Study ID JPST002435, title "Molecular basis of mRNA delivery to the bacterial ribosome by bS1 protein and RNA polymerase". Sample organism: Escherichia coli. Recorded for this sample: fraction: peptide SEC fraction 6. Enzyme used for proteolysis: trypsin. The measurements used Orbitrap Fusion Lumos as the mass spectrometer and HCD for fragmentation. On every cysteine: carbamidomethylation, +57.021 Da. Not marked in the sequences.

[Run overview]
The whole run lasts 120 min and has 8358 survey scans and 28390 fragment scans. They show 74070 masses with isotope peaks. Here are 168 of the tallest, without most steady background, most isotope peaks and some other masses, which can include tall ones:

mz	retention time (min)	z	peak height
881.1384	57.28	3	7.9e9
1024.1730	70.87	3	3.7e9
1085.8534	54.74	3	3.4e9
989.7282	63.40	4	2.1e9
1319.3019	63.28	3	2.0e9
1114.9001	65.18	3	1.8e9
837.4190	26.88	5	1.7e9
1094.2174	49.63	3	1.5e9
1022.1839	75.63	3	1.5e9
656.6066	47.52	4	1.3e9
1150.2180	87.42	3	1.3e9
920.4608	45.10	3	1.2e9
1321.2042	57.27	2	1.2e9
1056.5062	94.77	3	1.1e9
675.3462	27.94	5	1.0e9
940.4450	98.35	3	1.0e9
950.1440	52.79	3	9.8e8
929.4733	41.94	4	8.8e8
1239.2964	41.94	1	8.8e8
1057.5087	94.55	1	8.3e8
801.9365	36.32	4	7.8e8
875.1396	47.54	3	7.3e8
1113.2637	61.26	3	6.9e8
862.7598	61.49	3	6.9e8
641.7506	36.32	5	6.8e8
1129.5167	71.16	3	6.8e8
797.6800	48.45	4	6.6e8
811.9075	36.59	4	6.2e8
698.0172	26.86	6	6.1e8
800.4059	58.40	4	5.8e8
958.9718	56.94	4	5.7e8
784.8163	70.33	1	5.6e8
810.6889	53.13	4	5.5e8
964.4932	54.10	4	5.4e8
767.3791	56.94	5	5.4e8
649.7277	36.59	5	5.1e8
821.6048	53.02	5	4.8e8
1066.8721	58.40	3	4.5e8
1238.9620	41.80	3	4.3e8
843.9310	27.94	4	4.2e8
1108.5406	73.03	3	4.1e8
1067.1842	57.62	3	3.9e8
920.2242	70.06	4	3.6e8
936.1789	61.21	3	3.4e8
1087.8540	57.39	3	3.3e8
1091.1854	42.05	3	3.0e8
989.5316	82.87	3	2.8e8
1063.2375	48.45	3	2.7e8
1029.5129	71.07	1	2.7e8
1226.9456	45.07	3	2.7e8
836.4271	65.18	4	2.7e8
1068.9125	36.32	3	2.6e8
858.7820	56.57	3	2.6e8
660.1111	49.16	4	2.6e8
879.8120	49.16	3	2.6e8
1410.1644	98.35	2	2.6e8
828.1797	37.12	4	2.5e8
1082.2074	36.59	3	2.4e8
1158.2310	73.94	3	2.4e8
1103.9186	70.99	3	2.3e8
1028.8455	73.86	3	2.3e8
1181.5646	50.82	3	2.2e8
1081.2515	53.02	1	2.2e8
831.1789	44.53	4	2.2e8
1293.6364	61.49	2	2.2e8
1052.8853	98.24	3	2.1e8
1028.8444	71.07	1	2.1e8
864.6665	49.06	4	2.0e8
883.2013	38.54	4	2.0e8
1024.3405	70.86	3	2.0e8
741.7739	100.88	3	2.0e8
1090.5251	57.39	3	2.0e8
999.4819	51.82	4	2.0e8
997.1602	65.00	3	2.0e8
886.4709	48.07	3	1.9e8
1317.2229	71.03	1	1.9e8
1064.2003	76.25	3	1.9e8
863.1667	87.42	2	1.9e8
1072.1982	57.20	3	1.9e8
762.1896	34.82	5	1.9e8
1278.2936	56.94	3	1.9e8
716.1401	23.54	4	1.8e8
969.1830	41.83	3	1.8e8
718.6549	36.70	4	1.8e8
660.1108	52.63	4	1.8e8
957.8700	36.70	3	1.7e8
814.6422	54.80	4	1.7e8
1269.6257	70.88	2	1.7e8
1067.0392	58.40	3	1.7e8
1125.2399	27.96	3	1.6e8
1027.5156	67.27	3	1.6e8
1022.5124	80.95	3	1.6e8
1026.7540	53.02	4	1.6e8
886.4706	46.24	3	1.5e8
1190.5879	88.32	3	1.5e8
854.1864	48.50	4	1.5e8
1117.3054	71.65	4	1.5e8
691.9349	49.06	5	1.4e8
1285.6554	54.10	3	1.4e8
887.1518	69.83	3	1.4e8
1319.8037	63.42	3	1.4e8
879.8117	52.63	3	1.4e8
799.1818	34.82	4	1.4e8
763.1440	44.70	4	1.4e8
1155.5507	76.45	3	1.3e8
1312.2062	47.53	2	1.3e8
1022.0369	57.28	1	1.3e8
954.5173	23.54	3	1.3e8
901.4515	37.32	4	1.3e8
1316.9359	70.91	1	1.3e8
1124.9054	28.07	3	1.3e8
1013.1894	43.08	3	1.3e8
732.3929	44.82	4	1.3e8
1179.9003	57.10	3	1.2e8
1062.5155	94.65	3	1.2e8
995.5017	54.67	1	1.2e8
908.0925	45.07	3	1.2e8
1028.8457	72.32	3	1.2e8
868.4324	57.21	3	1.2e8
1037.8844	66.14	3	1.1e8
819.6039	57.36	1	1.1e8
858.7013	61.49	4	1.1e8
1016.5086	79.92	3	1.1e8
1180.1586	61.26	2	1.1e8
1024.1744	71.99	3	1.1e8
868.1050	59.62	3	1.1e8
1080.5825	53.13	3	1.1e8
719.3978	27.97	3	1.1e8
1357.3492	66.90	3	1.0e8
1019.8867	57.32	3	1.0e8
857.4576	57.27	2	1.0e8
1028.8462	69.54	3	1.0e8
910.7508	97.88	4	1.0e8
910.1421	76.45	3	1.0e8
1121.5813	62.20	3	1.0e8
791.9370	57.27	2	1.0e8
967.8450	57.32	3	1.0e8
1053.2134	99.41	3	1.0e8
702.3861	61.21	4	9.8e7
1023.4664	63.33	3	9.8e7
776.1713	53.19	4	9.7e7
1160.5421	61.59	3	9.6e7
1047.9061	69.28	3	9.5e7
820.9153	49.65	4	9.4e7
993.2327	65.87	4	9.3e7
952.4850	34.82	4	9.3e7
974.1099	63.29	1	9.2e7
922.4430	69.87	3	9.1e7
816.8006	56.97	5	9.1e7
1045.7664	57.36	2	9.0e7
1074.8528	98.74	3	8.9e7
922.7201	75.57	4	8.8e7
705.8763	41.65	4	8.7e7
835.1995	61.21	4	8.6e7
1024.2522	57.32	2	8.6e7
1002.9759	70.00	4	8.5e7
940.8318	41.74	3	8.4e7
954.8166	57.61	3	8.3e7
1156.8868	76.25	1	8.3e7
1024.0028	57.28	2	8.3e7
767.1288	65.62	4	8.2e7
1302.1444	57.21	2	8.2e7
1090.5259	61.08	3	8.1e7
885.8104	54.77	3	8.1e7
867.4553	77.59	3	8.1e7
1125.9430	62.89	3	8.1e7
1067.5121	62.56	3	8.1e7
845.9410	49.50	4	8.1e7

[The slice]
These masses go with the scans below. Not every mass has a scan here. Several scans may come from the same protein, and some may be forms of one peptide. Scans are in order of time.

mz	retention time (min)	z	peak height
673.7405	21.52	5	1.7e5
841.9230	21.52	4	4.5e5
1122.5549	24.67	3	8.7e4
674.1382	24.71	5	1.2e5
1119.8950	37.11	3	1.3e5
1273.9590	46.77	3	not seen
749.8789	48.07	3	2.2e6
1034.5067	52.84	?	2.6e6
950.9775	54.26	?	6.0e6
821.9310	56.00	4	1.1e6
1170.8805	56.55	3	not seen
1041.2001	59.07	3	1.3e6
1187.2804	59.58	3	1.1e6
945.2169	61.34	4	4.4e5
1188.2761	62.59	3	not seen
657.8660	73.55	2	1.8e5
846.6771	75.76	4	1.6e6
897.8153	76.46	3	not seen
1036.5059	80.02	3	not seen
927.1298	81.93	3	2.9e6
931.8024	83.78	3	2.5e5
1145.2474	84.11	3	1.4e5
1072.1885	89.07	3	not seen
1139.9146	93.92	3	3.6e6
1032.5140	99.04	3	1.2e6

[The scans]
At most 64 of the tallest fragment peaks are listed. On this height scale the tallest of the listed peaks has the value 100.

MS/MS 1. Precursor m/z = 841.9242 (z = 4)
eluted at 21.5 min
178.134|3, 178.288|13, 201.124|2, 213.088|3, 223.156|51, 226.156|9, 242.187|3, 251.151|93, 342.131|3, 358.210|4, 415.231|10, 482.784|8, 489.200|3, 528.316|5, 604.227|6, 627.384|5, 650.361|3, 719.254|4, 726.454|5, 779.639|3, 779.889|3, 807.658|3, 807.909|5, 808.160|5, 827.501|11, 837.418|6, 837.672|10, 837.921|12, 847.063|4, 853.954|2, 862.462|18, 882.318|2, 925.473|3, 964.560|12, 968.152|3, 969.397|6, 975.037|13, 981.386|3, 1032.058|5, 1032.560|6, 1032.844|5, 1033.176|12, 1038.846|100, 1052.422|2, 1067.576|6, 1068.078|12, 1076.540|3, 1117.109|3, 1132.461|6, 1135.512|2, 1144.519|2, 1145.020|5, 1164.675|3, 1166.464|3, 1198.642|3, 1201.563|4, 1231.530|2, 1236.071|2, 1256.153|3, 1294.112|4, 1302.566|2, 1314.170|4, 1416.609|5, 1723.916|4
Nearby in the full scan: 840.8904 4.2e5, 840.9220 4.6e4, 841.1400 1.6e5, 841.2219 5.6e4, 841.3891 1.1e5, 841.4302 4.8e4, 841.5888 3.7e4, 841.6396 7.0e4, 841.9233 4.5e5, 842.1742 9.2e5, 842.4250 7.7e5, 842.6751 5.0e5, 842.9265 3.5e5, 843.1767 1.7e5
Leading candidate: HLPDEFDDYVANPKPNGYQSIHTVVLGPGGK, firm, 99%
Ion assignments: int(SI) at 201.124 | int(PD) at 213.088 | a2 at 223.156 | int(PK) at 226.156 | b2 at 251.151 | int(PDE) at 342.131 | y4 at 358.210 | y5 at 415.231 | y10^2+ at 482.784 | int(PDEF) at 489.200 | y6 at 528.316 | int(PDEFD) at 604.227 | y7 at 627.384 | y19^3+ at 650.361 | int(PDEFDD) at 719.254 | y8 at 726.454 | y30^4+ at 807.658 | y30^4+ isotope at 807.909 | y30^4+ 2nd isotope at 808.160 | y9 at 827.501 | p-18^4+ at 837.418 | p-17^4+ at 837.672 | p-17^4+ isotope at 837.921 | y17-17^2+ at 853.954 | y17^2+ at 862.462 | y10 at 964.560 | y27^3+ at 968.152 | b8 at 969.397 | y19^2+ at 975.037 | y20^2+ at 1032.058 | y20^2+ isotope at 1032.560 | y29^3+ at 1038.846 | y21^2+ at 1067.576 | y21^2+ isotope at 1068.078 | y30^3+ at 1076.540 | y22^2+ at 1117.109 | b9 at 1132.461 | b20-18^2+ at 1135.512 | b20^2+ at 1144.519 | b20^2+ isotope at 1145.020 | y12 at 1164.675 | y23^2+ at 1198.642 | b10 at 1231.530 | y24^2+ at 1256.153 | b11 at 1302.566 | b12 at 1416.609 | y17 at 1723.916

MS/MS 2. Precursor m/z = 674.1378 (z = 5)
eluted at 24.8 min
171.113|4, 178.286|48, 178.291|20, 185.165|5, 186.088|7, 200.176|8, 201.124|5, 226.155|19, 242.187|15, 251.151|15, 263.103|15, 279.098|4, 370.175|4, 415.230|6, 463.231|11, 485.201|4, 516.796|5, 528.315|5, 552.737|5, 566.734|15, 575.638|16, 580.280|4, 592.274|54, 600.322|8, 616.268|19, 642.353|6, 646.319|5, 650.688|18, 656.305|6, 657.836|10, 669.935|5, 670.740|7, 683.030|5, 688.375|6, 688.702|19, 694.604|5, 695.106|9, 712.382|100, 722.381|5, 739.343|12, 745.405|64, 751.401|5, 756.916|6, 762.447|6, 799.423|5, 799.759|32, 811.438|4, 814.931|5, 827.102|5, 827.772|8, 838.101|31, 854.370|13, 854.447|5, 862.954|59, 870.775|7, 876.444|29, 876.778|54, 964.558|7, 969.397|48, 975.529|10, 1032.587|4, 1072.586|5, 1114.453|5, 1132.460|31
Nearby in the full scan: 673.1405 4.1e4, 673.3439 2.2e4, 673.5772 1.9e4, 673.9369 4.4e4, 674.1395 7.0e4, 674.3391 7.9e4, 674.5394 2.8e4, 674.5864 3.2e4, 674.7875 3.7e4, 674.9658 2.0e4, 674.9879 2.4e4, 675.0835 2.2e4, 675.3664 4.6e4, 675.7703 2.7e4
Leading candidate: HLPDEFDDYVANPKPN[Deamidated]GYQSIHTVVLGPGGK via the M+1 peak, good, 90%
Ion assignments: int(VA) at 171.113 | int(AN) at 186.088 | int(SI) at 201.124 | int(PK) at 226.155 | b2 at 251.151 | int(FD) at 263.103 | int(DY) at 279.098 | b6^2+ at 370.175 | y5 at 415.230 | b4 at 463.231 | b8^2+ at 485.201 | y6 at 528.315 | b9^2+ at 566.734 | y17^3+ at 575.638 | b15^3+ at 580.280 | b5 at 592.274 | b10^2+ at 616.268 | y19^3+ at 650.688 | y20^3+ at 688.702 | y21^3+ at 712.382 | b6 at 739.343 | y22^3+ at 745.405 | y15^2+ at 756.916 | y23^3+ at 799.759 | y24^3+ at 838.101 | b7 at 854.370 | y17-17^2+ at 854.447 | y17^2+ at 862.954 | y25^3+ at 876.444 | y25^3+ isotope at 876.778 | y10 at 964.558 | b8 at 969.397 | y19^2+ at 975.529 | b9-18 at 1114.453 | b9 at 1132.460

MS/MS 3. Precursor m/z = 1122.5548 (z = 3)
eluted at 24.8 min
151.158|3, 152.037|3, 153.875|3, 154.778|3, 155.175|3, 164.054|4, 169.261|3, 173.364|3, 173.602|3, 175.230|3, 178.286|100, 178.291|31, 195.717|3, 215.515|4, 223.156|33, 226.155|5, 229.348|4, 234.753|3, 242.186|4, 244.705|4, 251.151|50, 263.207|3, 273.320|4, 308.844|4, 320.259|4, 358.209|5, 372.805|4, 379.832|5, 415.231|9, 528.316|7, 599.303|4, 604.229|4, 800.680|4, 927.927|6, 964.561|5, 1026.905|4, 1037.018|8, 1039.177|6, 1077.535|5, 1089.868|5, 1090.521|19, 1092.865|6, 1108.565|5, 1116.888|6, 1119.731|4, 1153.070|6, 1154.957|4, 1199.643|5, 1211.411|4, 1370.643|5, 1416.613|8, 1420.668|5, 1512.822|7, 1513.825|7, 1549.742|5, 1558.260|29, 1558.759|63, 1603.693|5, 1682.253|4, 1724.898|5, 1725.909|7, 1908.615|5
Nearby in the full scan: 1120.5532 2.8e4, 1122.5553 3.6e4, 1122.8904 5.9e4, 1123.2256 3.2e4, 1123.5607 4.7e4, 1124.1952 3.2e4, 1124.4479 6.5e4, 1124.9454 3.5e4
Relative to scan 1, the neutral mass is about 0.97 Da heavier. The peaks in common include that scan's b2, b12, y4, y5, y6 and y10. Moved by the same mass, divided by the ion's charge: that scan's y17 to 1724.898, y29^3+ to 1039.177.
Leading candidate: HLPDEFDDYVANPKPN[Deamidated]GYQSIHTVVLGPGGK, good, 90%
Ion assignments: a2 at 223.156 | b2 at 251.151 | y4 at 358.209 | y5 at 415.231 | y6 at 528.316 | int(PDEFD) at 604.229 | y10 at 964.561 | y29^3+ at 1039.177 | p-17^3+ at 1116.888 | b12 at 1416.613 | y15 at 1512.822 | y15 isotope at 1513.825 | y29-17^2+ at 1549.742 | y29^2+ at 1558.260 | y29^2+ isotope at 1558.759 | y17 at 1724.898 | y17 isotope at 1725.909

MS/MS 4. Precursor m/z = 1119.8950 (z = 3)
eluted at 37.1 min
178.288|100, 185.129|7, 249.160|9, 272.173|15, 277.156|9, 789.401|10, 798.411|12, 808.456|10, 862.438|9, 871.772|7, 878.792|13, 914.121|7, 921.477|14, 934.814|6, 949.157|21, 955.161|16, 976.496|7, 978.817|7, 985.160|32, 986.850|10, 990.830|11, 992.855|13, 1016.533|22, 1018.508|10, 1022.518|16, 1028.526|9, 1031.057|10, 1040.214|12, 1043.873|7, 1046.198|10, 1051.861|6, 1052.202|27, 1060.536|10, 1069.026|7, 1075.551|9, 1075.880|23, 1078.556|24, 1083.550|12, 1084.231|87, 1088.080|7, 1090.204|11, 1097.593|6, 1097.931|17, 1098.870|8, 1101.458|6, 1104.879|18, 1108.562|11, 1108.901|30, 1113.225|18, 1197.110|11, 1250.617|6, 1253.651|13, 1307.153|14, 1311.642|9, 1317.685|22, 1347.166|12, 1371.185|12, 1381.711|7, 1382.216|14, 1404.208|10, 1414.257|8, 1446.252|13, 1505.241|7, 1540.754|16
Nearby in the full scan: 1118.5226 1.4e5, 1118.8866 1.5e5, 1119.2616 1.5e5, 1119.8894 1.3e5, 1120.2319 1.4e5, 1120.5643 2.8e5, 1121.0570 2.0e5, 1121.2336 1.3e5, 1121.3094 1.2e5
Leading candidate: YIASDIAQQM[Oxidation]ALSQIEPEKTESPFASLSER via the M+2 peak, tentative, 60%; else another sequence or form, tentative, 40%
Ion assignments: a2 at 249.160 | b2 at 277.156 | y14^2+ at 789.401 | b8 at 862.438 | b20-18^2+ at 1108.562 | p-18^3+ at 1113.225 | y23^2+ at 1311.642 | y24^2+ at 1347.166

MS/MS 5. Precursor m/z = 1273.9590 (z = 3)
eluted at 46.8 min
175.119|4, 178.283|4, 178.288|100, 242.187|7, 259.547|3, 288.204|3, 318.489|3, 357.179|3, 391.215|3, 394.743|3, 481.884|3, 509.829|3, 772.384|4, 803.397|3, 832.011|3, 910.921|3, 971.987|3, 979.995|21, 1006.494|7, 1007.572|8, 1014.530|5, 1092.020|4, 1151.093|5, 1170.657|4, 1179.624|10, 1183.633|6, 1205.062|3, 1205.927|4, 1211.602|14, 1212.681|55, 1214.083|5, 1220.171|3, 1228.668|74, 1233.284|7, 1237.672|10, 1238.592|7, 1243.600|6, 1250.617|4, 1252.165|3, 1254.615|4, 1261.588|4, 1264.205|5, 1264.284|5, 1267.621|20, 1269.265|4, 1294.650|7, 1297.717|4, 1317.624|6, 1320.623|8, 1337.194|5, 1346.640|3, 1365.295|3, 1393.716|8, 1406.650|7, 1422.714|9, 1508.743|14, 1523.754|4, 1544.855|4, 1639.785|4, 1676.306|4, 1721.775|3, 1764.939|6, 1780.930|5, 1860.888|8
Leading candidate: ADLGIAFDGDGDRVIMVDHEGNKVDGDQIMYIIAR via the M+1 peak, good, 90%
Ion assignments: y1 at 175.119 | b4 at 357.179 | b8 at 803.397 | y17^2+ at 979.995 | y8 at 1007.572 | y10 at 1179.624 | b23-17^2+ at 1205.062 | y33^3+ at 1211.602 | p-18^3+ at 1267.621 | y11 at 1294.650 | b25^2+ at 1320.623 | y12 at 1393.716 | b27^2+ at 1406.650 | y25^2+ at 1422.714 | y27^2+ at 1508.743 | y29^2+ at 1639.785 | b18 at 1860.888

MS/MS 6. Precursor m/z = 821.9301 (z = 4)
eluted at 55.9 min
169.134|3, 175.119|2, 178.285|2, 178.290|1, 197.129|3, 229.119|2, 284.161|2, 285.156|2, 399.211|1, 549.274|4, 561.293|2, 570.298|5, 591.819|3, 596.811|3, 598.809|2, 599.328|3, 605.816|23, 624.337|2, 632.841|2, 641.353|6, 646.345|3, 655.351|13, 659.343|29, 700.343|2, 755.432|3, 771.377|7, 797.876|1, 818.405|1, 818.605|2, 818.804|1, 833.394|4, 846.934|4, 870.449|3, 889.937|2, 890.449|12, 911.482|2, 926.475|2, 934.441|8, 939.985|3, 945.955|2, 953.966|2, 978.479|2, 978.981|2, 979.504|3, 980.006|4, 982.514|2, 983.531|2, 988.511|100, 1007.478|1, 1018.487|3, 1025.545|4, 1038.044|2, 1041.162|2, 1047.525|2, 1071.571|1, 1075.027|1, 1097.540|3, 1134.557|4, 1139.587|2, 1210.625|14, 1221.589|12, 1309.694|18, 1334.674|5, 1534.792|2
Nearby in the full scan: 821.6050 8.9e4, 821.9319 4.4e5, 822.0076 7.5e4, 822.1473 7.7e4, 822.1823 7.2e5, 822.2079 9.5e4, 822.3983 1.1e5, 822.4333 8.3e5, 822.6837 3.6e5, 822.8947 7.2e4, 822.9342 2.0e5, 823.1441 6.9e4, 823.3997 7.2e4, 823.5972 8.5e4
Leading candidate: LDTFIQHAVNAVPVSGTSLISSLYGDSLSHR, firm, 99%
Ion assignments: int(VP-28) at 169.134 | y1 at 175.119 | int(VP) at 197.129 | b2 at 229.119 | int(PVS) at 284.161 | int(AVN) at 285.156 | y3 at 399.211 | b10-18^2+ at 561.293 | b10^2+ at 570.298 | b11-18^2+ at 596.811 | y5 at 599.328 | b11^2+ at 605.816 | b12-18^2+ at 646.345 | b12^2+ at 655.351 | y19^3+ at 659.343 | y7 at 771.377 | y16^2+ at 846.934 | y17^2+ at 890.449 | b8 at 926.475 | y8 at 934.441 | y18^2+ at 939.985 | y19-18^2+ at 979.504 | y19-17^2+ at 980.006 | y19^2+ at 988.511 | b9 at 1025.545 | y20^2+ at 1038.044 | y9 at 1047.525 | y10 at 1134.557 | b10 at 1139.587 | b11 at 1210.625 | y11 at 1221.589 | b12 at 1309.694 | y12 at 1334.674 | y14 at 1534.792

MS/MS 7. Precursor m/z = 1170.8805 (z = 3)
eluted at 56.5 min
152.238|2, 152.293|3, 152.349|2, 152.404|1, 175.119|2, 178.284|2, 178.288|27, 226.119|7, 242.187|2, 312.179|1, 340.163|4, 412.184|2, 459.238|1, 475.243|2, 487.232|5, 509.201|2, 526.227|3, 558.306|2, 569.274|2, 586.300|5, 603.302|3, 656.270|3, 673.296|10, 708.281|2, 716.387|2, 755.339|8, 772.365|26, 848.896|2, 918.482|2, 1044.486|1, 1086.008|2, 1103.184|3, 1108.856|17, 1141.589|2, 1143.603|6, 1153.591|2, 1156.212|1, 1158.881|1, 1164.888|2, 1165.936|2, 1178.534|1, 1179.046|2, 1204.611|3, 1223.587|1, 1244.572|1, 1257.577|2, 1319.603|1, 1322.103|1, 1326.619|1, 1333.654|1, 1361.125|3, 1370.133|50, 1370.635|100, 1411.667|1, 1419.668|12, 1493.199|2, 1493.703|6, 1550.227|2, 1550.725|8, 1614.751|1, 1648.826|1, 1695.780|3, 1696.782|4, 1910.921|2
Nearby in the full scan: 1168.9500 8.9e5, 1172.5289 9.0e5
Leading candidate: ADPQNFVPQSAWMETLGSMSEGTQTTLGAYHR, good, 90%
Ion assignments: y1 at 175.119 | y2 at 312.179 | int(PQN) at 340.163 | b4 at 412.184 | y3 at 475.243 | int(PQNF) at 487.232 | b5-17 at 509.201 | b5 at 526.227 | int(PQNFV) at 586.300 | y5 at 603.302 | b6-17 at 656.270 | b6 at 673.296 | y6 at 716.387 | b7-17 at 755.339 | b7 at 772.365 | y8 at 918.482 | y30^3+ at 1108.856 | y21^2+ at 1178.534 | y21^2+ isotope at 1179.046 | y11 at 1204.611 | y23^2+ at 1257.577 | y12 at 1333.654 | y25-18^2+ at 1361.125 | y25^2+ at 1370.133 | y25^2+ isotope at 1370.635 | y26^2+ at 1419.668 | y27^2+ at 1493.199 | y27^2+ isotope at 1493.703 | y28^2+ at 1550.227 | y28^2+ isotope at 1550.725 | y16 at 1695.780 | y16 isotope at 1696.782

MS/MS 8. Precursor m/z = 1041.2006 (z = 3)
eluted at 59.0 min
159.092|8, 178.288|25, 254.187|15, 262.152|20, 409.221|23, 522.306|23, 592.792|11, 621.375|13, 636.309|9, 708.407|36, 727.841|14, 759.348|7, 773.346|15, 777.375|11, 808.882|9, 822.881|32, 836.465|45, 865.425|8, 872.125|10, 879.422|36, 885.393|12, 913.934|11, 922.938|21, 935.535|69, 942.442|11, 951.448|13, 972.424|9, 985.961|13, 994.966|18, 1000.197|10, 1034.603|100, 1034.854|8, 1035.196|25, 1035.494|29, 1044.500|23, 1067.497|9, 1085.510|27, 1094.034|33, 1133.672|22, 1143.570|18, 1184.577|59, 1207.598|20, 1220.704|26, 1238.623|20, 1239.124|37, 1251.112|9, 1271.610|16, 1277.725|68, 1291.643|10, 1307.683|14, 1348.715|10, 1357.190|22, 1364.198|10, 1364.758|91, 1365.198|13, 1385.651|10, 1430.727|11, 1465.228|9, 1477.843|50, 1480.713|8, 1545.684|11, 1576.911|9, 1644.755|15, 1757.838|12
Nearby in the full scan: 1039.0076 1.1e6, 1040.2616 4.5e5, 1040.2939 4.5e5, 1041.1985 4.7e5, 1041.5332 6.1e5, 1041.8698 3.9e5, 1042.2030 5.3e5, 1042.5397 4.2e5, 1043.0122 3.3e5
Leading candidate: SGSHGMTLNSLVSGGCVISGSVVVQSVLFSR, firm, 99%
Ion assignments: y2 at 262.152 | y3 at 409.221 | y4 at 522.306 | b12^2+ at 592.792 | y5 at 621.375 | b13^2+ at 636.309 | y6 at 708.407 | b16^2+ at 773.346 | b17^2+ at 822.881 | y7 at 836.465 | b18^2+ at 879.422 | b9 at 885.393 | b19-18^2+ at 913.934 | b19^2+ at 922.938 | y8 at 935.535 | b20-18^2+ at 942.442 | b20^2+ at 951.448 | b10 at 972.424 | b21-18^2+ at 985.961 | b21^2+ at 994.966 | y9 at 1034.603 | p-18^3+ at 1035.196 | b22-18^2+ at 1035.494 | b22^2+ at 1044.500 | b11-18 at 1067.497 | b11 at 1085.510 | b23^2+ at 1094.034 | y10 at 1133.672 | b24^2+ at 1143.570 | b12 at 1184.577 | b25^2+ at 1207.598 | y11 at 1220.704 | b26^2+ at 1251.112 | b13 at 1271.610 | y12 at 1277.725 | b27-18^2+ at 1291.643 | y26^2+ at 1348.715 | b28^2+ at 1357.190 | y13 at 1364.758 | b15 at 1385.651 | b29^2+ at 1430.727 | b30-18^2+ at 1465.228 | y14 at 1477.843 | b16 at 1545.684 | y15 at 1576.911 | b17 at 1644.755 | b18 at 1757.838

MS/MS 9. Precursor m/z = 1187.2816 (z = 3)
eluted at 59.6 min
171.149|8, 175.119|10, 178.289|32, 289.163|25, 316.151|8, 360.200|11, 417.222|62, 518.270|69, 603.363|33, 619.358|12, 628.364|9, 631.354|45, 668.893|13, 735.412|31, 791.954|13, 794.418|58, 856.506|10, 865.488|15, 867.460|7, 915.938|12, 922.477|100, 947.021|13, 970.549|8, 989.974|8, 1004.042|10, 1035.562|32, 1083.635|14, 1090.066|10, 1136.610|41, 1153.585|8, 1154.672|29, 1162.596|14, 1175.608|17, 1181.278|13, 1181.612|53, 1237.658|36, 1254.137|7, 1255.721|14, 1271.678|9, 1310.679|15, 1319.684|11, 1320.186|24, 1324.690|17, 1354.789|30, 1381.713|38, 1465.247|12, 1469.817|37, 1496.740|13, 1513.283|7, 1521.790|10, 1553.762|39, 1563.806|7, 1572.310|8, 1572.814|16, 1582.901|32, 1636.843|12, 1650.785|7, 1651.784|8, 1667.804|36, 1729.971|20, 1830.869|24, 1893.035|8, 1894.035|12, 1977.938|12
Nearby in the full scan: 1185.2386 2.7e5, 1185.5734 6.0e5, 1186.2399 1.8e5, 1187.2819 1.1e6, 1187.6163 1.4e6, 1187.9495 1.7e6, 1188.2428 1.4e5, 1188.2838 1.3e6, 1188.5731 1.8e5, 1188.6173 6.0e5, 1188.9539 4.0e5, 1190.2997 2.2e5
Leading candidate: VVFTRPGVNLATVDIFYNGDGSTTIQYLTGANR, firm, 99%
Ion assignments: a2 at 171.149 | y1 at 175.119 | y2 at 289.163 | int(TVD) at 316.151 | y3 at 360.200 | y4 at 417.222 | y5 at 518.270 | b5 at 603.363 | b12-18^2+ at 619.358 | b12^2+ at 628.364 | y6 at 631.354 | b13-18^2+ at 668.893 | b14^2+ at 735.412 | b15^2+ at 791.954 | y7 at 794.418 | b8 at 856.506 | b16^2+ at 865.488 | y17^2+ at 915.938 | y8 at 922.477 | b17^2+ at 947.021 | b9 at 970.549 | b18^2+ at 1004.042 | y9 at 1035.562 | b10 at 1083.635 | b20^2+ at 1090.066 | y10 at 1136.610 | b22-17^2+ at 1153.585 | b11 at 1154.672 | p-18^3+ at 1181.278 | p-17^3+ at 1181.612 | y11 at 1237.658 | b24-18^2+ at 1254.137 | b12 at 1255.721 | b25-18^2+ at 1310.679 | b25^2+ at 1319.684 | b25^2+ isotope at 1320.186 | y12 at 1324.690 | b13 at 1354.789 | y13 at 1381.713 | b27^2+ at 1465.247 | b14 at 1469.817 | y14 at 1496.740 | b28-17^2+ at 1513.283 | b28^2+ at 1521.790 | y15 at 1553.762 | b29-17^2+ at 1563.806 | b29^2+ at 1572.310 | b29^2+ isotope at 1572.814 | b15 at 1582.901 | y16-17 at 1650.785 | y16-17 isotope at 1651.784 | y16 at 1667.804 | b16 at 1729.971 | y17 at 1830.869 | b17 at 1893.035 | b17 isotope at 1894.035 | y18 at 1977.938

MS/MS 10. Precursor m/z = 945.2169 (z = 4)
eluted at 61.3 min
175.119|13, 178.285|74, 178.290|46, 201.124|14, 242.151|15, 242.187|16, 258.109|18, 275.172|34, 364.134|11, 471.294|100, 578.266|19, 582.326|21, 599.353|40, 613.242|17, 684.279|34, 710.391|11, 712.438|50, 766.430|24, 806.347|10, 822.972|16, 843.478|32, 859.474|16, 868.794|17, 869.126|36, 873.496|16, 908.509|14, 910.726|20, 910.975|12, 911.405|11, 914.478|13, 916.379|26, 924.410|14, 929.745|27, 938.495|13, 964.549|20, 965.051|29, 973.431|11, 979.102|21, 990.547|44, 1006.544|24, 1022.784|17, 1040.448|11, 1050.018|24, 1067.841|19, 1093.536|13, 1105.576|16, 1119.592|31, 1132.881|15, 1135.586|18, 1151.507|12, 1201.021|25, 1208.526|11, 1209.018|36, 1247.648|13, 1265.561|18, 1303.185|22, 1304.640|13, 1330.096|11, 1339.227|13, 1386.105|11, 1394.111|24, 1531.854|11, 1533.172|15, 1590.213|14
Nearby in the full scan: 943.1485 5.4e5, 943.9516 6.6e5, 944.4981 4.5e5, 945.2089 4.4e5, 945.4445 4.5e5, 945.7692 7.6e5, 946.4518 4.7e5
Leading candidate: VVQAETLEAAGHVLLLTSLPEDEYSAEQVADCYR via the M+1 peak, good, 90%
Ion assignments: y1 at 175.119 | y4 at 613.242 | y5 at 684.279 | b15^2+ at 766.430 | b16^2+ at 822.972 | b17^2+ at 873.496 | y7 at 911.405 | y15^2+ at 916.379 | b19-18^2+ at 964.549 | b19-18^2+ isotope at 965.051 | y8 at 1040.448 | b15 at 1531.854

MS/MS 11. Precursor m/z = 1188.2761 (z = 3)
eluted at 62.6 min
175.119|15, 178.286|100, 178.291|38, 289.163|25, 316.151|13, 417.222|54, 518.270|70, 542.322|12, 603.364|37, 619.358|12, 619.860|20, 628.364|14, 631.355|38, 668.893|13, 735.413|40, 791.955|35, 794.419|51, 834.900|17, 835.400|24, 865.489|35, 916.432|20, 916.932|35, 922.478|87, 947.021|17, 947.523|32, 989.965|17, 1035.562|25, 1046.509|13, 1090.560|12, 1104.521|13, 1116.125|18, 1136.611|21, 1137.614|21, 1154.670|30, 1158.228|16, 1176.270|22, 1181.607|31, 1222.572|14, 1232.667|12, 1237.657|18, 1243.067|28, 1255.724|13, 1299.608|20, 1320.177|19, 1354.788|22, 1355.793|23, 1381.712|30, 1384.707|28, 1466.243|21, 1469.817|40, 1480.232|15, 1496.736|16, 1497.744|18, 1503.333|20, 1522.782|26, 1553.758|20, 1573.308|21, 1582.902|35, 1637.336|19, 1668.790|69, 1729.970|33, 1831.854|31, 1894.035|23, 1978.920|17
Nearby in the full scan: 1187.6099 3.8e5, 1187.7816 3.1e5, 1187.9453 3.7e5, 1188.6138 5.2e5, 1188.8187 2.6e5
Leading candidate: VVFTRPGVNLATVDIFYN[Deamidated]GDGSTTIQYLTGANR via the M+2 peak, good, 90%
Ion assignments: y1 at 175.119 | y2 at 289.163 | int(TVD) at 316.151 | y4 at 417.222 | y5 at 518.270 | b10^2+ at 542.322 | b5 at 603.364 | b12-18^2+ at 619.358 | b12-18^2+ isotope at 619.860 | b12^2+ at 628.364 | y6 at 631.355 | b13-18^2+ at 668.893 | b14^2+ at 735.413 | b15^2+ at 791.955 | y7 at 794.419 | y16^2+ at 834.900 | y16^2+ isotope at 835.400 | b16^2+ at 865.489 | y17^2+ at 916.432 | y17^2+ isotope at 916.932 | y8 at 922.478 | b17^2+ at 947.021 | b17^2+ isotope at 947.523 | y18^2+ at 989.965 | y9 at 1035.562 | y19^2+ at 1046.509 | b20^2+ at 1090.560 | y10 at 1136.611 | y10 isotope at 1137.614 | b11 at 1154.670 | p-18^3+ at 1181.607 | y11 at 1237.657 | b12 at 1255.724 | b25^2+ at 1320.177 | b13 at 1354.788 | b13 isotope at 1355.793 | y13 at 1381.712 | b14 at 1469.817 | y14 at 1496.736 | y14 isotope at 1497.744 | y15 at 1553.758 | b15 at 1582.902 | y16 at 1668.790 | b16 at 1729.970 | y17 at 1831.854 | y18 at 1978.920

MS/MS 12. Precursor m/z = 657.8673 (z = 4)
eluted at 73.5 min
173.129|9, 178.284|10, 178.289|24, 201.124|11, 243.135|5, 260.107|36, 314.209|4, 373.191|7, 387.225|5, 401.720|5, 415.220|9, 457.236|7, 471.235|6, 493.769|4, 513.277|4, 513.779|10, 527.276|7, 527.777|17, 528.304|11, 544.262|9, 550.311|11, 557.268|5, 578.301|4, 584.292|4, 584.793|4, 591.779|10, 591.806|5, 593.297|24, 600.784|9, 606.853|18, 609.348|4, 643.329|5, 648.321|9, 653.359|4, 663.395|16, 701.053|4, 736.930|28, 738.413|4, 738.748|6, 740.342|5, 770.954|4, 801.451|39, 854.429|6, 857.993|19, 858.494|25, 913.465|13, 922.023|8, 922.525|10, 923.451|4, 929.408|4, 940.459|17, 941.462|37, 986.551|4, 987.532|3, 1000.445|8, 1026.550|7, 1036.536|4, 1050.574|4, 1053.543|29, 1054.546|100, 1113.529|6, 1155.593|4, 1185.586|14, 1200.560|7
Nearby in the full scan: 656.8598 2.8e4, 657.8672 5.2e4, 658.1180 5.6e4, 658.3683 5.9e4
Leading candidate: LSDVIEQQLEFLILEGTLRPGEK via the M+1 peak, firm, 99%
Ion assignments: a2 at 173.129 | b2 at 201.124 | a4 at 387.225 | b4 at 415.220 | y9^2+ at 493.769 | b5 at 528.304 | y10^2+ at 550.311 | y11^2+ at 606.853 | p-17^4+ at 653.359 | y12^2+ at 663.395 | y13^2+ at 736.930 | y19^3+ at 738.413 | y19^3+ isotope at 738.748 | y14^2+ at 801.451 | y15^2+ at 857.993 | y15^2+ isotope at 858.494 | b8 at 913.465 | y16^2+ at 922.023 | y16^2+ isotope at 922.525 | b9 at 1026.550 | y18^2+ at 1050.574 | b10 at 1155.593

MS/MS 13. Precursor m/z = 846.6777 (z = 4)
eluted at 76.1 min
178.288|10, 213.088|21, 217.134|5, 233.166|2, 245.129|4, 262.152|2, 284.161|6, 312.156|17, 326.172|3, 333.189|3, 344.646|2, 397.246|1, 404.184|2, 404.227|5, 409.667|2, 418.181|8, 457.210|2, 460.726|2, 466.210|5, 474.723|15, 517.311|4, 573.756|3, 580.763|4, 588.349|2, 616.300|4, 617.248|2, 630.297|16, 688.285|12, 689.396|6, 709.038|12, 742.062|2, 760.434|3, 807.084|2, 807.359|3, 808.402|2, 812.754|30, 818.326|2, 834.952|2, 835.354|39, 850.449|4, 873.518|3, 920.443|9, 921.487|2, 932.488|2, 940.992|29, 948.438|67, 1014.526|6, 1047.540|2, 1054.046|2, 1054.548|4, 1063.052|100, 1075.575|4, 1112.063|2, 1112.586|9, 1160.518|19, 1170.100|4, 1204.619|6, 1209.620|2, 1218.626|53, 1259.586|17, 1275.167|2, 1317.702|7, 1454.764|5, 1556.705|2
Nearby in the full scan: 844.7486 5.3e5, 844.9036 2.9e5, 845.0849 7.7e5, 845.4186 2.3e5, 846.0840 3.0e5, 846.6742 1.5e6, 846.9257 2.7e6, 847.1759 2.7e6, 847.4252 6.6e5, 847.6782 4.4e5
Leading candidate: DRCNAAFLPDVPFPDTLHLESDLATALAASR, firm, 99%
Ion assignments: int(PD) at 213.088 | int(PF-28) at 217.134 | int(PF) at 245.129 | y2 at 262.152 | int(PDV) at 312.156 | int(LPD) at 326.172 | y3 at 333.189 | b6^2+ at 344.646 | y4 at 404.227 | b7-17^2+ at 409.667 | b7^2+ at 418.181 | int(PFPD) at 457.210 | b8-17^2+ at 466.210 | b8^2+ at 474.723 | y5 at 517.311 | b10^2+ at 580.763 | y6 at 588.349 | b5 at 617.248 | b11^2+ at 630.297 | b6 at 688.285 | y7 at 689.396 | y20^3+ at 709.038 | y21^3+ at 742.062 | y8 at 760.434 | a7 at 807.359 | y23^3+ at 812.754 | b7-17 at 818.326 | y16^2+ at 834.952 | b7 at 835.354 | y24^3+ at 850.449 | y9 at 873.518 | a8 at 920.443 | y18^2+ at 940.992 | b8 at 948.438 | y19^2+ at 1014.526 | y20-18^2+ at 1054.046 | y20-17^2+ at 1054.548 | y20^2+ at 1063.052 | y11 at 1075.575 | y21^2+ at 1112.586 | b10 at 1160.518 | y22^2+ at 1170.100 | y12 at 1204.619 | y23-18^2+ at 1209.620 | y23^2+ at 1218.626 | b11 at 1259.586 | y24^2+ at 1275.167 | y13 at 1317.702 | y14 at 1454.764

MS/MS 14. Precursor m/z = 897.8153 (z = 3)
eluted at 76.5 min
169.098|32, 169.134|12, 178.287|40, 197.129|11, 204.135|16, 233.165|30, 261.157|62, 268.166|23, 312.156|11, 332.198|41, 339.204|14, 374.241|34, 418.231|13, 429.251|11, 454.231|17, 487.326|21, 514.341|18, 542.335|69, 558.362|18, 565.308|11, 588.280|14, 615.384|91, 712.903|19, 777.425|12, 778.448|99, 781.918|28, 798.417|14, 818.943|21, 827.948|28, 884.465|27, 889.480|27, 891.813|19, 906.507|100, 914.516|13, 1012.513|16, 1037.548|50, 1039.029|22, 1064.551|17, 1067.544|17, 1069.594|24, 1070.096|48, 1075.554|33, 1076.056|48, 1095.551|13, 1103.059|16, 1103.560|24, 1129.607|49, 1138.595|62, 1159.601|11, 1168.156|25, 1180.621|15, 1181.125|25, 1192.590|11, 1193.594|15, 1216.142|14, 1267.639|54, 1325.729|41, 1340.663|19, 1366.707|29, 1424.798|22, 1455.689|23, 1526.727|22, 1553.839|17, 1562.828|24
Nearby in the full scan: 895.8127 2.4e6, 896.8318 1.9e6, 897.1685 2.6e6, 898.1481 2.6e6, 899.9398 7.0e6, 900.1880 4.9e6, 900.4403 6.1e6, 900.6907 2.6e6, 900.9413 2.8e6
Leading candidate: FIAPLPFQNTPVVETMQYGALLGGK, firm, 99%
Ion assignments: int(AP) at 169.098 | int(PV-28) at 169.134 | int(PV) at 197.129 | y2 at 204.135 | a2 at 233.165 | b3 at 332.198 | y4 at 374.241 | b4 at 429.251 | y5 at 487.326 | a5 at 514.341 | b5 at 542.335 | y6 at 558.362 | int(PFQNT) at 588.280 | y7 at 615.384 | y8 at 778.448 | y15^2+ at 781.918 | y9-17 at 889.480 | p-18^3+ at 891.813 | y9 at 906.507 | b8 at 914.516 | y10 at 1037.548 | y20^2+ at 1075.554 | y20^2+ isotope at 1076.056 | b10 at 1129.607 | y11 at 1138.595 | y22^2+ at 1180.621 | y22^2+ isotope at 1181.125 | y23^2+ at 1216.142 | y12 at 1267.639 | b12 at 1325.729 | y13 at 1366.707 | b13 at 1424.798 | b14 at 1553.839 | y15 at 1562.828

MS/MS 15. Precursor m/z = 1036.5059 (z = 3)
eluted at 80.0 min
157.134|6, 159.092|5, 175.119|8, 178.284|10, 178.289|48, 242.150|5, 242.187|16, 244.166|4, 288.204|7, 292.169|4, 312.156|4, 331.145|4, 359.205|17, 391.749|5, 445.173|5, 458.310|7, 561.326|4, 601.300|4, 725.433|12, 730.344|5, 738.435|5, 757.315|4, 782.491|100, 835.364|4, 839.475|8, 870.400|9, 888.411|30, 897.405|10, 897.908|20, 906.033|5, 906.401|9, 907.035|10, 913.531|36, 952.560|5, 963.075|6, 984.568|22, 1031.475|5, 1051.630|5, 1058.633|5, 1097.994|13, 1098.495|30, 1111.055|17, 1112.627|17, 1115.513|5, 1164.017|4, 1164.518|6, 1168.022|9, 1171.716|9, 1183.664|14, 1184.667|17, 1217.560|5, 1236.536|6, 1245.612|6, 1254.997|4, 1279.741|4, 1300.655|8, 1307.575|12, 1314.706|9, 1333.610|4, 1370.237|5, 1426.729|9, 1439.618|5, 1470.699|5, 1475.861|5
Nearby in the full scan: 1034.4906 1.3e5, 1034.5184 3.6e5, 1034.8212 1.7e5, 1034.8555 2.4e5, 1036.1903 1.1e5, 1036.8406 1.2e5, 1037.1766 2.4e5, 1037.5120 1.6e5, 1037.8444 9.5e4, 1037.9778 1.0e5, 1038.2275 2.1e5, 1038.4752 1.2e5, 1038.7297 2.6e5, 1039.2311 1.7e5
Leading candidate: ITAWEESAPEFAEFNAMAQAMPGGIAVIR, good, 90%
Ion assignments: Imm-W at 159.092 | y1 at 175.119 | int(GIA) at 242.150 | y2 at 288.204 | int(MAQ) at 331.145 | y8^2+ at 391.749 | int(WEE) at 445.173 | y4 at 458.310 | b5 at 601.300 | b6 at 730.344 | y8 at 782.491 | b8-18 at 870.400 | b8 at 888.411 | y9 at 913.531 | y10 at 984.568 | y11 at 1112.627 | y12 at 1183.664 | y12 isotope at 1184.667 | y13 at 1314.706

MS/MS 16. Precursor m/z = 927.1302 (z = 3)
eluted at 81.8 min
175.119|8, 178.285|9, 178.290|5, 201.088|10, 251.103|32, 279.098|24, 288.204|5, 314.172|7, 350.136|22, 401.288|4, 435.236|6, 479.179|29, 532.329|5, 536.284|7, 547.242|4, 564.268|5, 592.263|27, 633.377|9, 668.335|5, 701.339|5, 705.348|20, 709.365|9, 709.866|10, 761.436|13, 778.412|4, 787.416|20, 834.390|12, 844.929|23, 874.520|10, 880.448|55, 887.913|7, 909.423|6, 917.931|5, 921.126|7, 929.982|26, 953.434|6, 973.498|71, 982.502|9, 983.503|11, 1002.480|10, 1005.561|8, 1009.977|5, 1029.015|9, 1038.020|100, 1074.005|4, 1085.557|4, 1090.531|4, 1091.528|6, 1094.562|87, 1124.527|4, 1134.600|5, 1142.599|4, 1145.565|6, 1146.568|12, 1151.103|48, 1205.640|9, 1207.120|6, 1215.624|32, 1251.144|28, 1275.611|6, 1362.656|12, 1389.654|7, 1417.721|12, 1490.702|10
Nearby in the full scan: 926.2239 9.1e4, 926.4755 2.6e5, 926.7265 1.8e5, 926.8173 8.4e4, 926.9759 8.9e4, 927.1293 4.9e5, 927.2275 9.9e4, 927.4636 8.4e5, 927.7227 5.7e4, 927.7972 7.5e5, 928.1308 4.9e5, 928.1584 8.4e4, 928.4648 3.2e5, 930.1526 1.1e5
Leading candidate: DYAELLESVADRPDAEMLQTMLLR, firm, 99%
Ion assignments: y1 at 175.119 | int(AE) at 201.088 | a2 at 251.103 | b2 at 279.098 | y2 at 288.204 | int(AEL) at 314.172 | b3 at 350.136 | y3 at 401.288 | b4 at 479.179 | y4 at 532.329 | a5 at 564.268 | b5 at 592.263 | y5 at 633.377 | b6 at 705.348 | y12^2+ at 709.365 | y12^2+ isotope at 709.866 | y6 at 761.436 | y13-18^2+ at 778.412 | y13^2+ at 787.416 | b7 at 834.390 | y14^2+ at 844.929 | y7 at 874.520 | y15^2+ at 880.448 | b16^2+ at 887.913 | p-18^3+ at 921.126 | y16^2+ at 929.982 | b17^2+ at 953.434 | y17^2+ at 973.498 | b9-18 at 1002.480 | y8 at 1005.561 | b18^2+ at 1009.977 | y18-18^2+ at 1029.015 | y18^2+ at 1038.020 | b19^2+ at 1074.005 | y19-18^2+ at 1085.557 | b10 at 1091.528 | y19^2+ at 1094.562 | b20^2+ at 1124.527 | y9 at 1134.600 | y20-17^2+ at 1142.599 | y20^2+ at 1151.103 | y10 at 1205.640 | y21-17^2+ at 1207.120 | y21^2+ at 1215.624 | y22^2+ at 1251.144 | b12 at 1362.656 | y12 at 1417.721

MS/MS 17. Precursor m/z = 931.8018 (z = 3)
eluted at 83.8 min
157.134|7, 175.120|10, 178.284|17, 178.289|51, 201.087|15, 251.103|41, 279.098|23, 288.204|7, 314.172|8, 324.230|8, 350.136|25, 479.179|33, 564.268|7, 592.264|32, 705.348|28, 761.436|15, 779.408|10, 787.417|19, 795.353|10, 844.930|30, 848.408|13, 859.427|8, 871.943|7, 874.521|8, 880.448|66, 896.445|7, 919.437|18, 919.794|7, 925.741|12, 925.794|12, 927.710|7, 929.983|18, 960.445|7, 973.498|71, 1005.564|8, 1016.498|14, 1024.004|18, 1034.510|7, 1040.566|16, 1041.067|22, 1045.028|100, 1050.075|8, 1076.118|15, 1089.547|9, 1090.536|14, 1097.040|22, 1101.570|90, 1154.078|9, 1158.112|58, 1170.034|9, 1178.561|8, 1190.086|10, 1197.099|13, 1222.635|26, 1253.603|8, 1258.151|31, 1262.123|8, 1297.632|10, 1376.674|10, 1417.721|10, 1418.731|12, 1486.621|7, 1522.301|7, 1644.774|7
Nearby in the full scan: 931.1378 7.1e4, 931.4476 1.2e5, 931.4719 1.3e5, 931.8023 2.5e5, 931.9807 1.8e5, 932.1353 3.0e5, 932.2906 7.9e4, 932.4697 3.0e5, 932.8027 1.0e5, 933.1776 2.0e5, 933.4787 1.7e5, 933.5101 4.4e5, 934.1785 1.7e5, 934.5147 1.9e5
Compared with scan 16, the neutral mass is about 14.01 Da heavier. The peaks in common include scan 16's y7, y8, y12, y13^2+, y14^2+, y15^2+, y16^2+ and y17^2+. Shifted by that mass, divided by the ion's charge: scan 16's b7 to 848.408, b12 to 1376.674, b17^2+ to 960.445, y18^2+ to 1045.028, y19^2+ to 1101.570.
Leading candidate: DYAELLE[Methyl]SVADRPDAEMLQTMLLR, good, 90%
Ion assignments: y1 at 175.120 | int(AE) at 201.087 | a2 at 251.103 | b2 at 279.098 | y2 at 288.204 | int(AEL) at 314.172 | b3 at 350.136 | b4 at 479.179 | a5 at 564.268 | b5 at 592.264 | b6 at 705.348 | y6 at 761.436 | y13^2+ at 787.417 | y14^2+ at 844.930 | b7 at 848.408 | y15-17^2+ at 871.943 | y7 at 874.521 | y15^2+ at 880.448 | p-18^3+ at 925.794 | y16^2+ at 929.983 | b17^2+ at 960.445 | y17^2+ at 973.498 | y8 at 1005.564 | b9-18 at 1016.498 | b9 at 1034.510 | y18^2+ at 1045.028 | y19^2+ at 1101.570 | y20^2+ at 1158.112 | y21^2+ at 1222.635 | b22^2+ at 1253.603 | y22^2+ at 1258.151 | b12 at 1376.674 | y12 at 1417.721 | y12 isotope at 1418.731

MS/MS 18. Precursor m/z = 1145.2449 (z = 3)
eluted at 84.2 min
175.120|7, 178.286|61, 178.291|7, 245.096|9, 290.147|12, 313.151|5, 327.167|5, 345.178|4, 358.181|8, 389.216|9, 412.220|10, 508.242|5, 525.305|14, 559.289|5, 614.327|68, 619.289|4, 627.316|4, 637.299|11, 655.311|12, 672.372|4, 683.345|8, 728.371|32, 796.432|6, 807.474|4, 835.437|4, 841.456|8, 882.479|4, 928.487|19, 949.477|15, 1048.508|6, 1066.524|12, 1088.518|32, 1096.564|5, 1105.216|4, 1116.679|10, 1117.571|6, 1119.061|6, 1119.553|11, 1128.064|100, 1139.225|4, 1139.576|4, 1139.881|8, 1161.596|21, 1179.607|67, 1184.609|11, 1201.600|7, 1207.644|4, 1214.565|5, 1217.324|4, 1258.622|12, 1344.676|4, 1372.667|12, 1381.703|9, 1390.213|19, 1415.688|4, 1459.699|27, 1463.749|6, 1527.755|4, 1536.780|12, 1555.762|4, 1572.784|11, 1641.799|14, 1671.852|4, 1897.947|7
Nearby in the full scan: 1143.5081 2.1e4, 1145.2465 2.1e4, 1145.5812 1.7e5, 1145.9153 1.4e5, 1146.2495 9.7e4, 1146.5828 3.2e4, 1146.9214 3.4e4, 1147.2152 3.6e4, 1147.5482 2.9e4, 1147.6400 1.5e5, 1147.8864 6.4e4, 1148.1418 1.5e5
Leading candidate: GTSVYFPSQVIPM[Oxidation]LPEVLSNGLCSLNPQVDR, firm, 99%
Ion assignments: y1 at 175.120 | int(PM[Oxidation]) at 245.096 | y2 at 290.147 | int(PSQ) at 313.151 | b4-18 at 327.167 | b4 at 345.178 | int(IPM[Oxidation]) at 358.181 | y3 at 389.216 | int(PSQV) at 412.220 | b5 at 508.242 | int(PSQVI) at 525.305 | y5 at 614.327 | a6 at 627.316 | b6-18 at 637.299 | b6 at 655.311 | int(PM[Oxidation]LPEV) at 683.345 | y6 at 728.371 | y7 at 841.456 | y8 at 928.487 | y17^2+ at 949.477 | b10-18 at 1048.508 | b10 at 1066.524 | y9 at 1088.518 | y20-18^2+ at 1119.061 | y20-17^2+ at 1119.553 | y20^2+ at 1128.064 | p-17^3+ at 1139.576 | b11-18 at 1161.596 | b11 at 1179.607 | y21^2+ at 1184.609 | y10 at 1201.600 | y11 at 1258.622 | y12 at 1372.667 | y25-17^2+ at 1381.703 | y25^2+ at 1390.213 | y13 at 1459.699 | y26^2+ at 1463.749 | b14 at 1536.780 | y14-17 at 1555.762 | y14 at 1572.784 | y15 at 1671.852 | y17 at 1897.947

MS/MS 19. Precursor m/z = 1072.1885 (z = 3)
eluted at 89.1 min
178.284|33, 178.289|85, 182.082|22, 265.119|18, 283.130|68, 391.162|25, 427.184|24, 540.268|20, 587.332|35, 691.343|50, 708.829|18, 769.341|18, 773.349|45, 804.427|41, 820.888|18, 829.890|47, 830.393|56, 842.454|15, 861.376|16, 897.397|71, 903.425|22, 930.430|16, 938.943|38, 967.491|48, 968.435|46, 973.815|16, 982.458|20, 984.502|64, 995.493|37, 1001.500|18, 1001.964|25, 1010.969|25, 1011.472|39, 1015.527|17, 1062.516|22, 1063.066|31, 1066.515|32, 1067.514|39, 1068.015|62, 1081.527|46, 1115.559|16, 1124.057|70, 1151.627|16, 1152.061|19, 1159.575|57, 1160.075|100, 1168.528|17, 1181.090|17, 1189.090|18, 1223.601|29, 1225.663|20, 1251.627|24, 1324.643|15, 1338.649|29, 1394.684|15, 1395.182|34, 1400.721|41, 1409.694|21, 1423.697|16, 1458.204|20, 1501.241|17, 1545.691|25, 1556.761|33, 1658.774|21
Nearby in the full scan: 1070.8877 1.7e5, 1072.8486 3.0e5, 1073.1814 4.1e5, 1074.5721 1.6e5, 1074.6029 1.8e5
Leading candidate: EHPDLVLYNGYDEIFASGLLAGADGGIGSTY, good, 90%
Ion assignments: y1 at 182.082 | y2-18 at 265.119 | y2 at 283.130 | y4 at 427.184 | y5 at 540.268 | b6 at 691.343 | b12^2+ at 708.829 | y8 at 769.341 | b13^2+ at 773.349 | b7 at 804.427 | b14-18^2+ at 820.888 | b14^2+ at 829.890 | b14^2+ isotope at 830.393 | y10 at 897.397 | b15^2+ at 903.425 | b16-17^2+ at 930.430 | b16^2+ at 938.943 | b8 at 967.491 | y11 at 968.435 | b17^2+ at 982.458 | b18-18^2+ at 1001.964 | b18^2+ at 1010.969 | b18^2+ isotope at 1011.472 | p-17^3+ at 1066.515 | b19^2+ at 1067.514 | b19^2+ isotope at 1068.015 | b9 at 1081.527 | b20^2+ at 1124.057 | b21^2+ at 1159.575 | b21^2+ isotope at 1160.075 | b23^2+ at 1223.601 | y14 at 1251.627 | y15 at 1338.649 | b27^2+ at 1394.684 | b27^2+ isotope at 1395.182 | y16 at 1409.694 | b29-17^2+ at 1458.204 | b13 at 1545.691 | y17 at 1556.761 | b14 at 1658.774

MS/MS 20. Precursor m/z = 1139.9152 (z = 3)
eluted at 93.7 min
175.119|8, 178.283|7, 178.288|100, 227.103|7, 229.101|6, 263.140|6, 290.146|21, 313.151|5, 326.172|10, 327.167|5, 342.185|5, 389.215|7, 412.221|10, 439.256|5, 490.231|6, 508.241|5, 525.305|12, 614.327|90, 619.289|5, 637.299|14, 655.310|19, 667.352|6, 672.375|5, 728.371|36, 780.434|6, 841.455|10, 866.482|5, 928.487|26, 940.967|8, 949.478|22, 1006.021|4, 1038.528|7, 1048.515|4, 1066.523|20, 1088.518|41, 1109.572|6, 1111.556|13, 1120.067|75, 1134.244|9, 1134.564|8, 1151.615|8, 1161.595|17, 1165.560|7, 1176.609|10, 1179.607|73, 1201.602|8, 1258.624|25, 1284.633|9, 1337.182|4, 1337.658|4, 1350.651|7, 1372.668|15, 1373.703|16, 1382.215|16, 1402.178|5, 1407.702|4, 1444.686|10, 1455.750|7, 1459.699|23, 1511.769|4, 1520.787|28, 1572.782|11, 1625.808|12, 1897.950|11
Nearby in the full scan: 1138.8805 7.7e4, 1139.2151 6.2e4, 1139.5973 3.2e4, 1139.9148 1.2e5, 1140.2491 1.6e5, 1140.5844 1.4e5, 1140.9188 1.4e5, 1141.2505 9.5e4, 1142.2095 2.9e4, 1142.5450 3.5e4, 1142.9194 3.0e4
Relative to scan 18, the neutral mass is about 15.99 Da lighter. The peaks in common include scan 18's y9, y10, y11, y12, y13, y14, y17 and y17^2+. Moved by the same mass, divided by the ion's charge: scan 18's b14 to 1520.787, y20^2+ to 1120.067, y21^2+ to 1176.609, y25^2+ to 1382.215, y26^2+ to 1455.750.
Leading candidate: GTSVYFPSQVIPMLPEVLSNGLCSLNPQVDR, firm, 99%
Ion assignments: y1 at 175.119 | int(PE) at 227.103 | int(PM) at 229.101 | int(VY) at 263.140 | y2 at 290.146 | int(PSQ) at 313.151 | int(PEV) at 326.172 | b4-18 at 327.167 | int(IPM) at 342.185 | y3 at 389.215 | int(PSQV) at 412.221 | int(LPEV) at 439.256 | b5-18 at 490.231 | b5 at 508.241 | int(PSQVI) at 525.305 | y5 at 614.327 | b6-18 at 637.299 | b6 at 655.310 | int(PMLPEV) at 667.352 | y6 at 728.371 | y7 at 841.455 | y8 at 928.487 | y17-17^2+ at 940.967 | y17^2+ at 949.478 | y18^2+ at 1006.021 | a10 at 1038.528 | b10-18 at 1048.515 | b10 at 1066.523 | y9 at 1088.518 | y20-17^2+ at 1111.556 | y20^2+ at 1120.067 | p-17^3+ at 1134.244 | a11 at 1151.615 | b11-18 at 1161.595 | y21^2+ at 1176.609 | b11 at 1179.607 | y10 at 1201.602 | y11 at 1258.624 | y12 at 1372.668 | y25-17^2+ at 1373.703 | y25^2+ at 1382.215 | b13 at 1407.702 | y26^2+ at 1455.750 | y13 at 1459.699 | b14 at 1520.787 | y14 at 1572.782 | y17 at 1897.950

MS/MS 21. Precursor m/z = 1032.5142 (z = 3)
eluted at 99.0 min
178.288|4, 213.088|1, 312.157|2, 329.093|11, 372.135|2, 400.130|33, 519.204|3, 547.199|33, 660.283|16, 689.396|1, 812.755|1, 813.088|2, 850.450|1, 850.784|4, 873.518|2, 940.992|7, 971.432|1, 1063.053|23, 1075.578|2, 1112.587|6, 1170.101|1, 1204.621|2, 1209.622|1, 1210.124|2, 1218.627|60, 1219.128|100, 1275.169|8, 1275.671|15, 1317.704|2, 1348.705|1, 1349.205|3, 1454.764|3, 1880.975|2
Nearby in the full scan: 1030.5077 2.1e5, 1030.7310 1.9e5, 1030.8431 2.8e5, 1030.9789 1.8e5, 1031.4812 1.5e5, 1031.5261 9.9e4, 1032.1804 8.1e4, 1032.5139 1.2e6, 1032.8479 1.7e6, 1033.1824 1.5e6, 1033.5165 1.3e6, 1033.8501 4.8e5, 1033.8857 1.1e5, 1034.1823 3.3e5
Against scan 13, the neutral mass is about 288.16 Da lighter. The peaks in common include scan 13's y13, y14, y18^2+, y20^2+, y21^2+, y22^2+, y23^2+ and y24^2+. Shifted by that mass: that scan's b5 to 329.093 (b3 here), b6 to 400.130 (b4 here), b7 to 547.199 (b5 here), b8 to 660.283 (b6 here), b11 to 971.432 (b9 here).
Leading candidate: CN[Ammonia-loss]AAFLPDVPFPDTLHLESDLATALAASR, fair, 75%; else another sequence or form, speculative, 25%
Ion assignments: int(PD) at 213.088 | int(PDV) at 312.157 | b3 at 329.093 | a4 at 372.135 | b4 at 400.130 | a5 at 519.204 | b5 at 547.199 | b6 at 660.283 | y7 at 689.396 | y9 at 873.518 | y18^2+ at 940.992 | b9 at 971.432 | y20^2+ at 1063.053 | y11 at 1075.578 | y21^2+ at 1112.587 | y22^2+ at 1170.101 | y12 at 1204.621 | y23-18^2+ at 1209.622 | y23-17^2+ at 1210.124 | y23^2+ at 1218.627 | y23^2+ isotope at 1219.128 | y24^2+ at 1275.169 | y24^2+ isotope at 1275.671 | y13 at 1317.704 | y25^2+ at 1348.705 | y25^2+ isotope at 1349.205 | y14 at 1454.764 | y18 at 1880.975

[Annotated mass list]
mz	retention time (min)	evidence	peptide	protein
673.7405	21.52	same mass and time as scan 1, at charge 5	HLPDEFDDYVANPKPNGYQSIHTVVLGPGGK	relA
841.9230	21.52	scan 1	HLPDEFDDYVANPKPNGYQSIHTVVLGPGGK	relA
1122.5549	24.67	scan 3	HLPDEFDDYVANPKPN[Deamidated]GYQSIHTVVLGPGGK	relA
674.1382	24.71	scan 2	HLPDEFDDYVANPKPN[Deamidated]GYQSIHTVVLGPGGK via the M+1 peak	relA
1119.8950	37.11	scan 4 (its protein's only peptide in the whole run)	YIASDIAQQM[Oxidation]ALSQIEPEKTESPFASLSER via the M+2 peak (uncertain)	uvrY, if the peptide is right (rests on one peptide)
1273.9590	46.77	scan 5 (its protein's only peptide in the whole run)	ADLGIAFDGDGDRVIMVDHEGNKVDGDQIMYIIAR via the M+1 peak	glmM (rests on one peptide)
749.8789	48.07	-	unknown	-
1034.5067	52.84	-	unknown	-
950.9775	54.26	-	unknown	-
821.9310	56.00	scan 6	LDTFIQHAVNAVPVSGTSLISSLYGDSLSHR	paaX
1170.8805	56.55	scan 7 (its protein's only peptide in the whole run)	ADPQNFVPQSAWMETLGSMSEGTQTTLGAYHR	ubiU (rests on one peptide)
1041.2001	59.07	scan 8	SGSHGMTLNSLVSGGCVISGSVVVQSVLFSR	glgC
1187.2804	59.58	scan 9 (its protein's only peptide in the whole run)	VVFTRPGVNLATVDIFYNGDGSTTIQYLTGANR	rnlA (rests on one peptide)
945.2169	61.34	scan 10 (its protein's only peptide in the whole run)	VVQAETLEAAGHVLLLTSLPEDEYSAEQVADCYR via the M+1 peak	insL1 (rests on one peptide)
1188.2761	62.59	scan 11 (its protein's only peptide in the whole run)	VVFTRPGVNLATVDIFYN[Deamidated]GDGSTTIQYLTGANR via the M+2 peak	rnlA (rests on one peptide)
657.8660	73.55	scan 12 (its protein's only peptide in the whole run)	LSDVIEQQLEFLILEGTLRPGEK via the M+1 peak	pdhR (rests on one peptide)
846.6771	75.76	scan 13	DRCNAAFLPDVPFPDTLHLESDLATALAASR	gpsA
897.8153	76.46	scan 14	FIAPLPFQNTPVVETMQYGALLGGK	ispA
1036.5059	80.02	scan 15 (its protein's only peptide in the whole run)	ITAWEESAPEFAEFNAMAQAMPGGIAVIR	higA (rests on one peptide)
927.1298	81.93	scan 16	DYAELLESVADRPDAEMLQTMLLR	rnr
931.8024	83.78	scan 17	DYAELLE[Methyl]SVADRPDAEMLQTMLLR	rnr
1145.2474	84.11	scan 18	GTSVYFPSQVIPM[Oxidation]LPEVLSNGLCSLNPQVDR	rnr
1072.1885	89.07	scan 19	EHPDLVLYNGYDEIFASGLLAGADGGIGSTY	nanA
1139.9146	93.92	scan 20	GTSVYFPSQVIPMLPEVLSNGLCSLNPQVDR	rnr
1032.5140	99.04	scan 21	CN[Ammonia-loss]AAFLPDVPFPDTLHLESDLATALAASR (uncertain)	gpsA, if the peptide is right

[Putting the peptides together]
- Scans 16, 17, 18 and 20: 2 peptides of Ribonuclease R (rnr, P21499). These scans cover residues 320-350 and 518-541 of its 813 residues.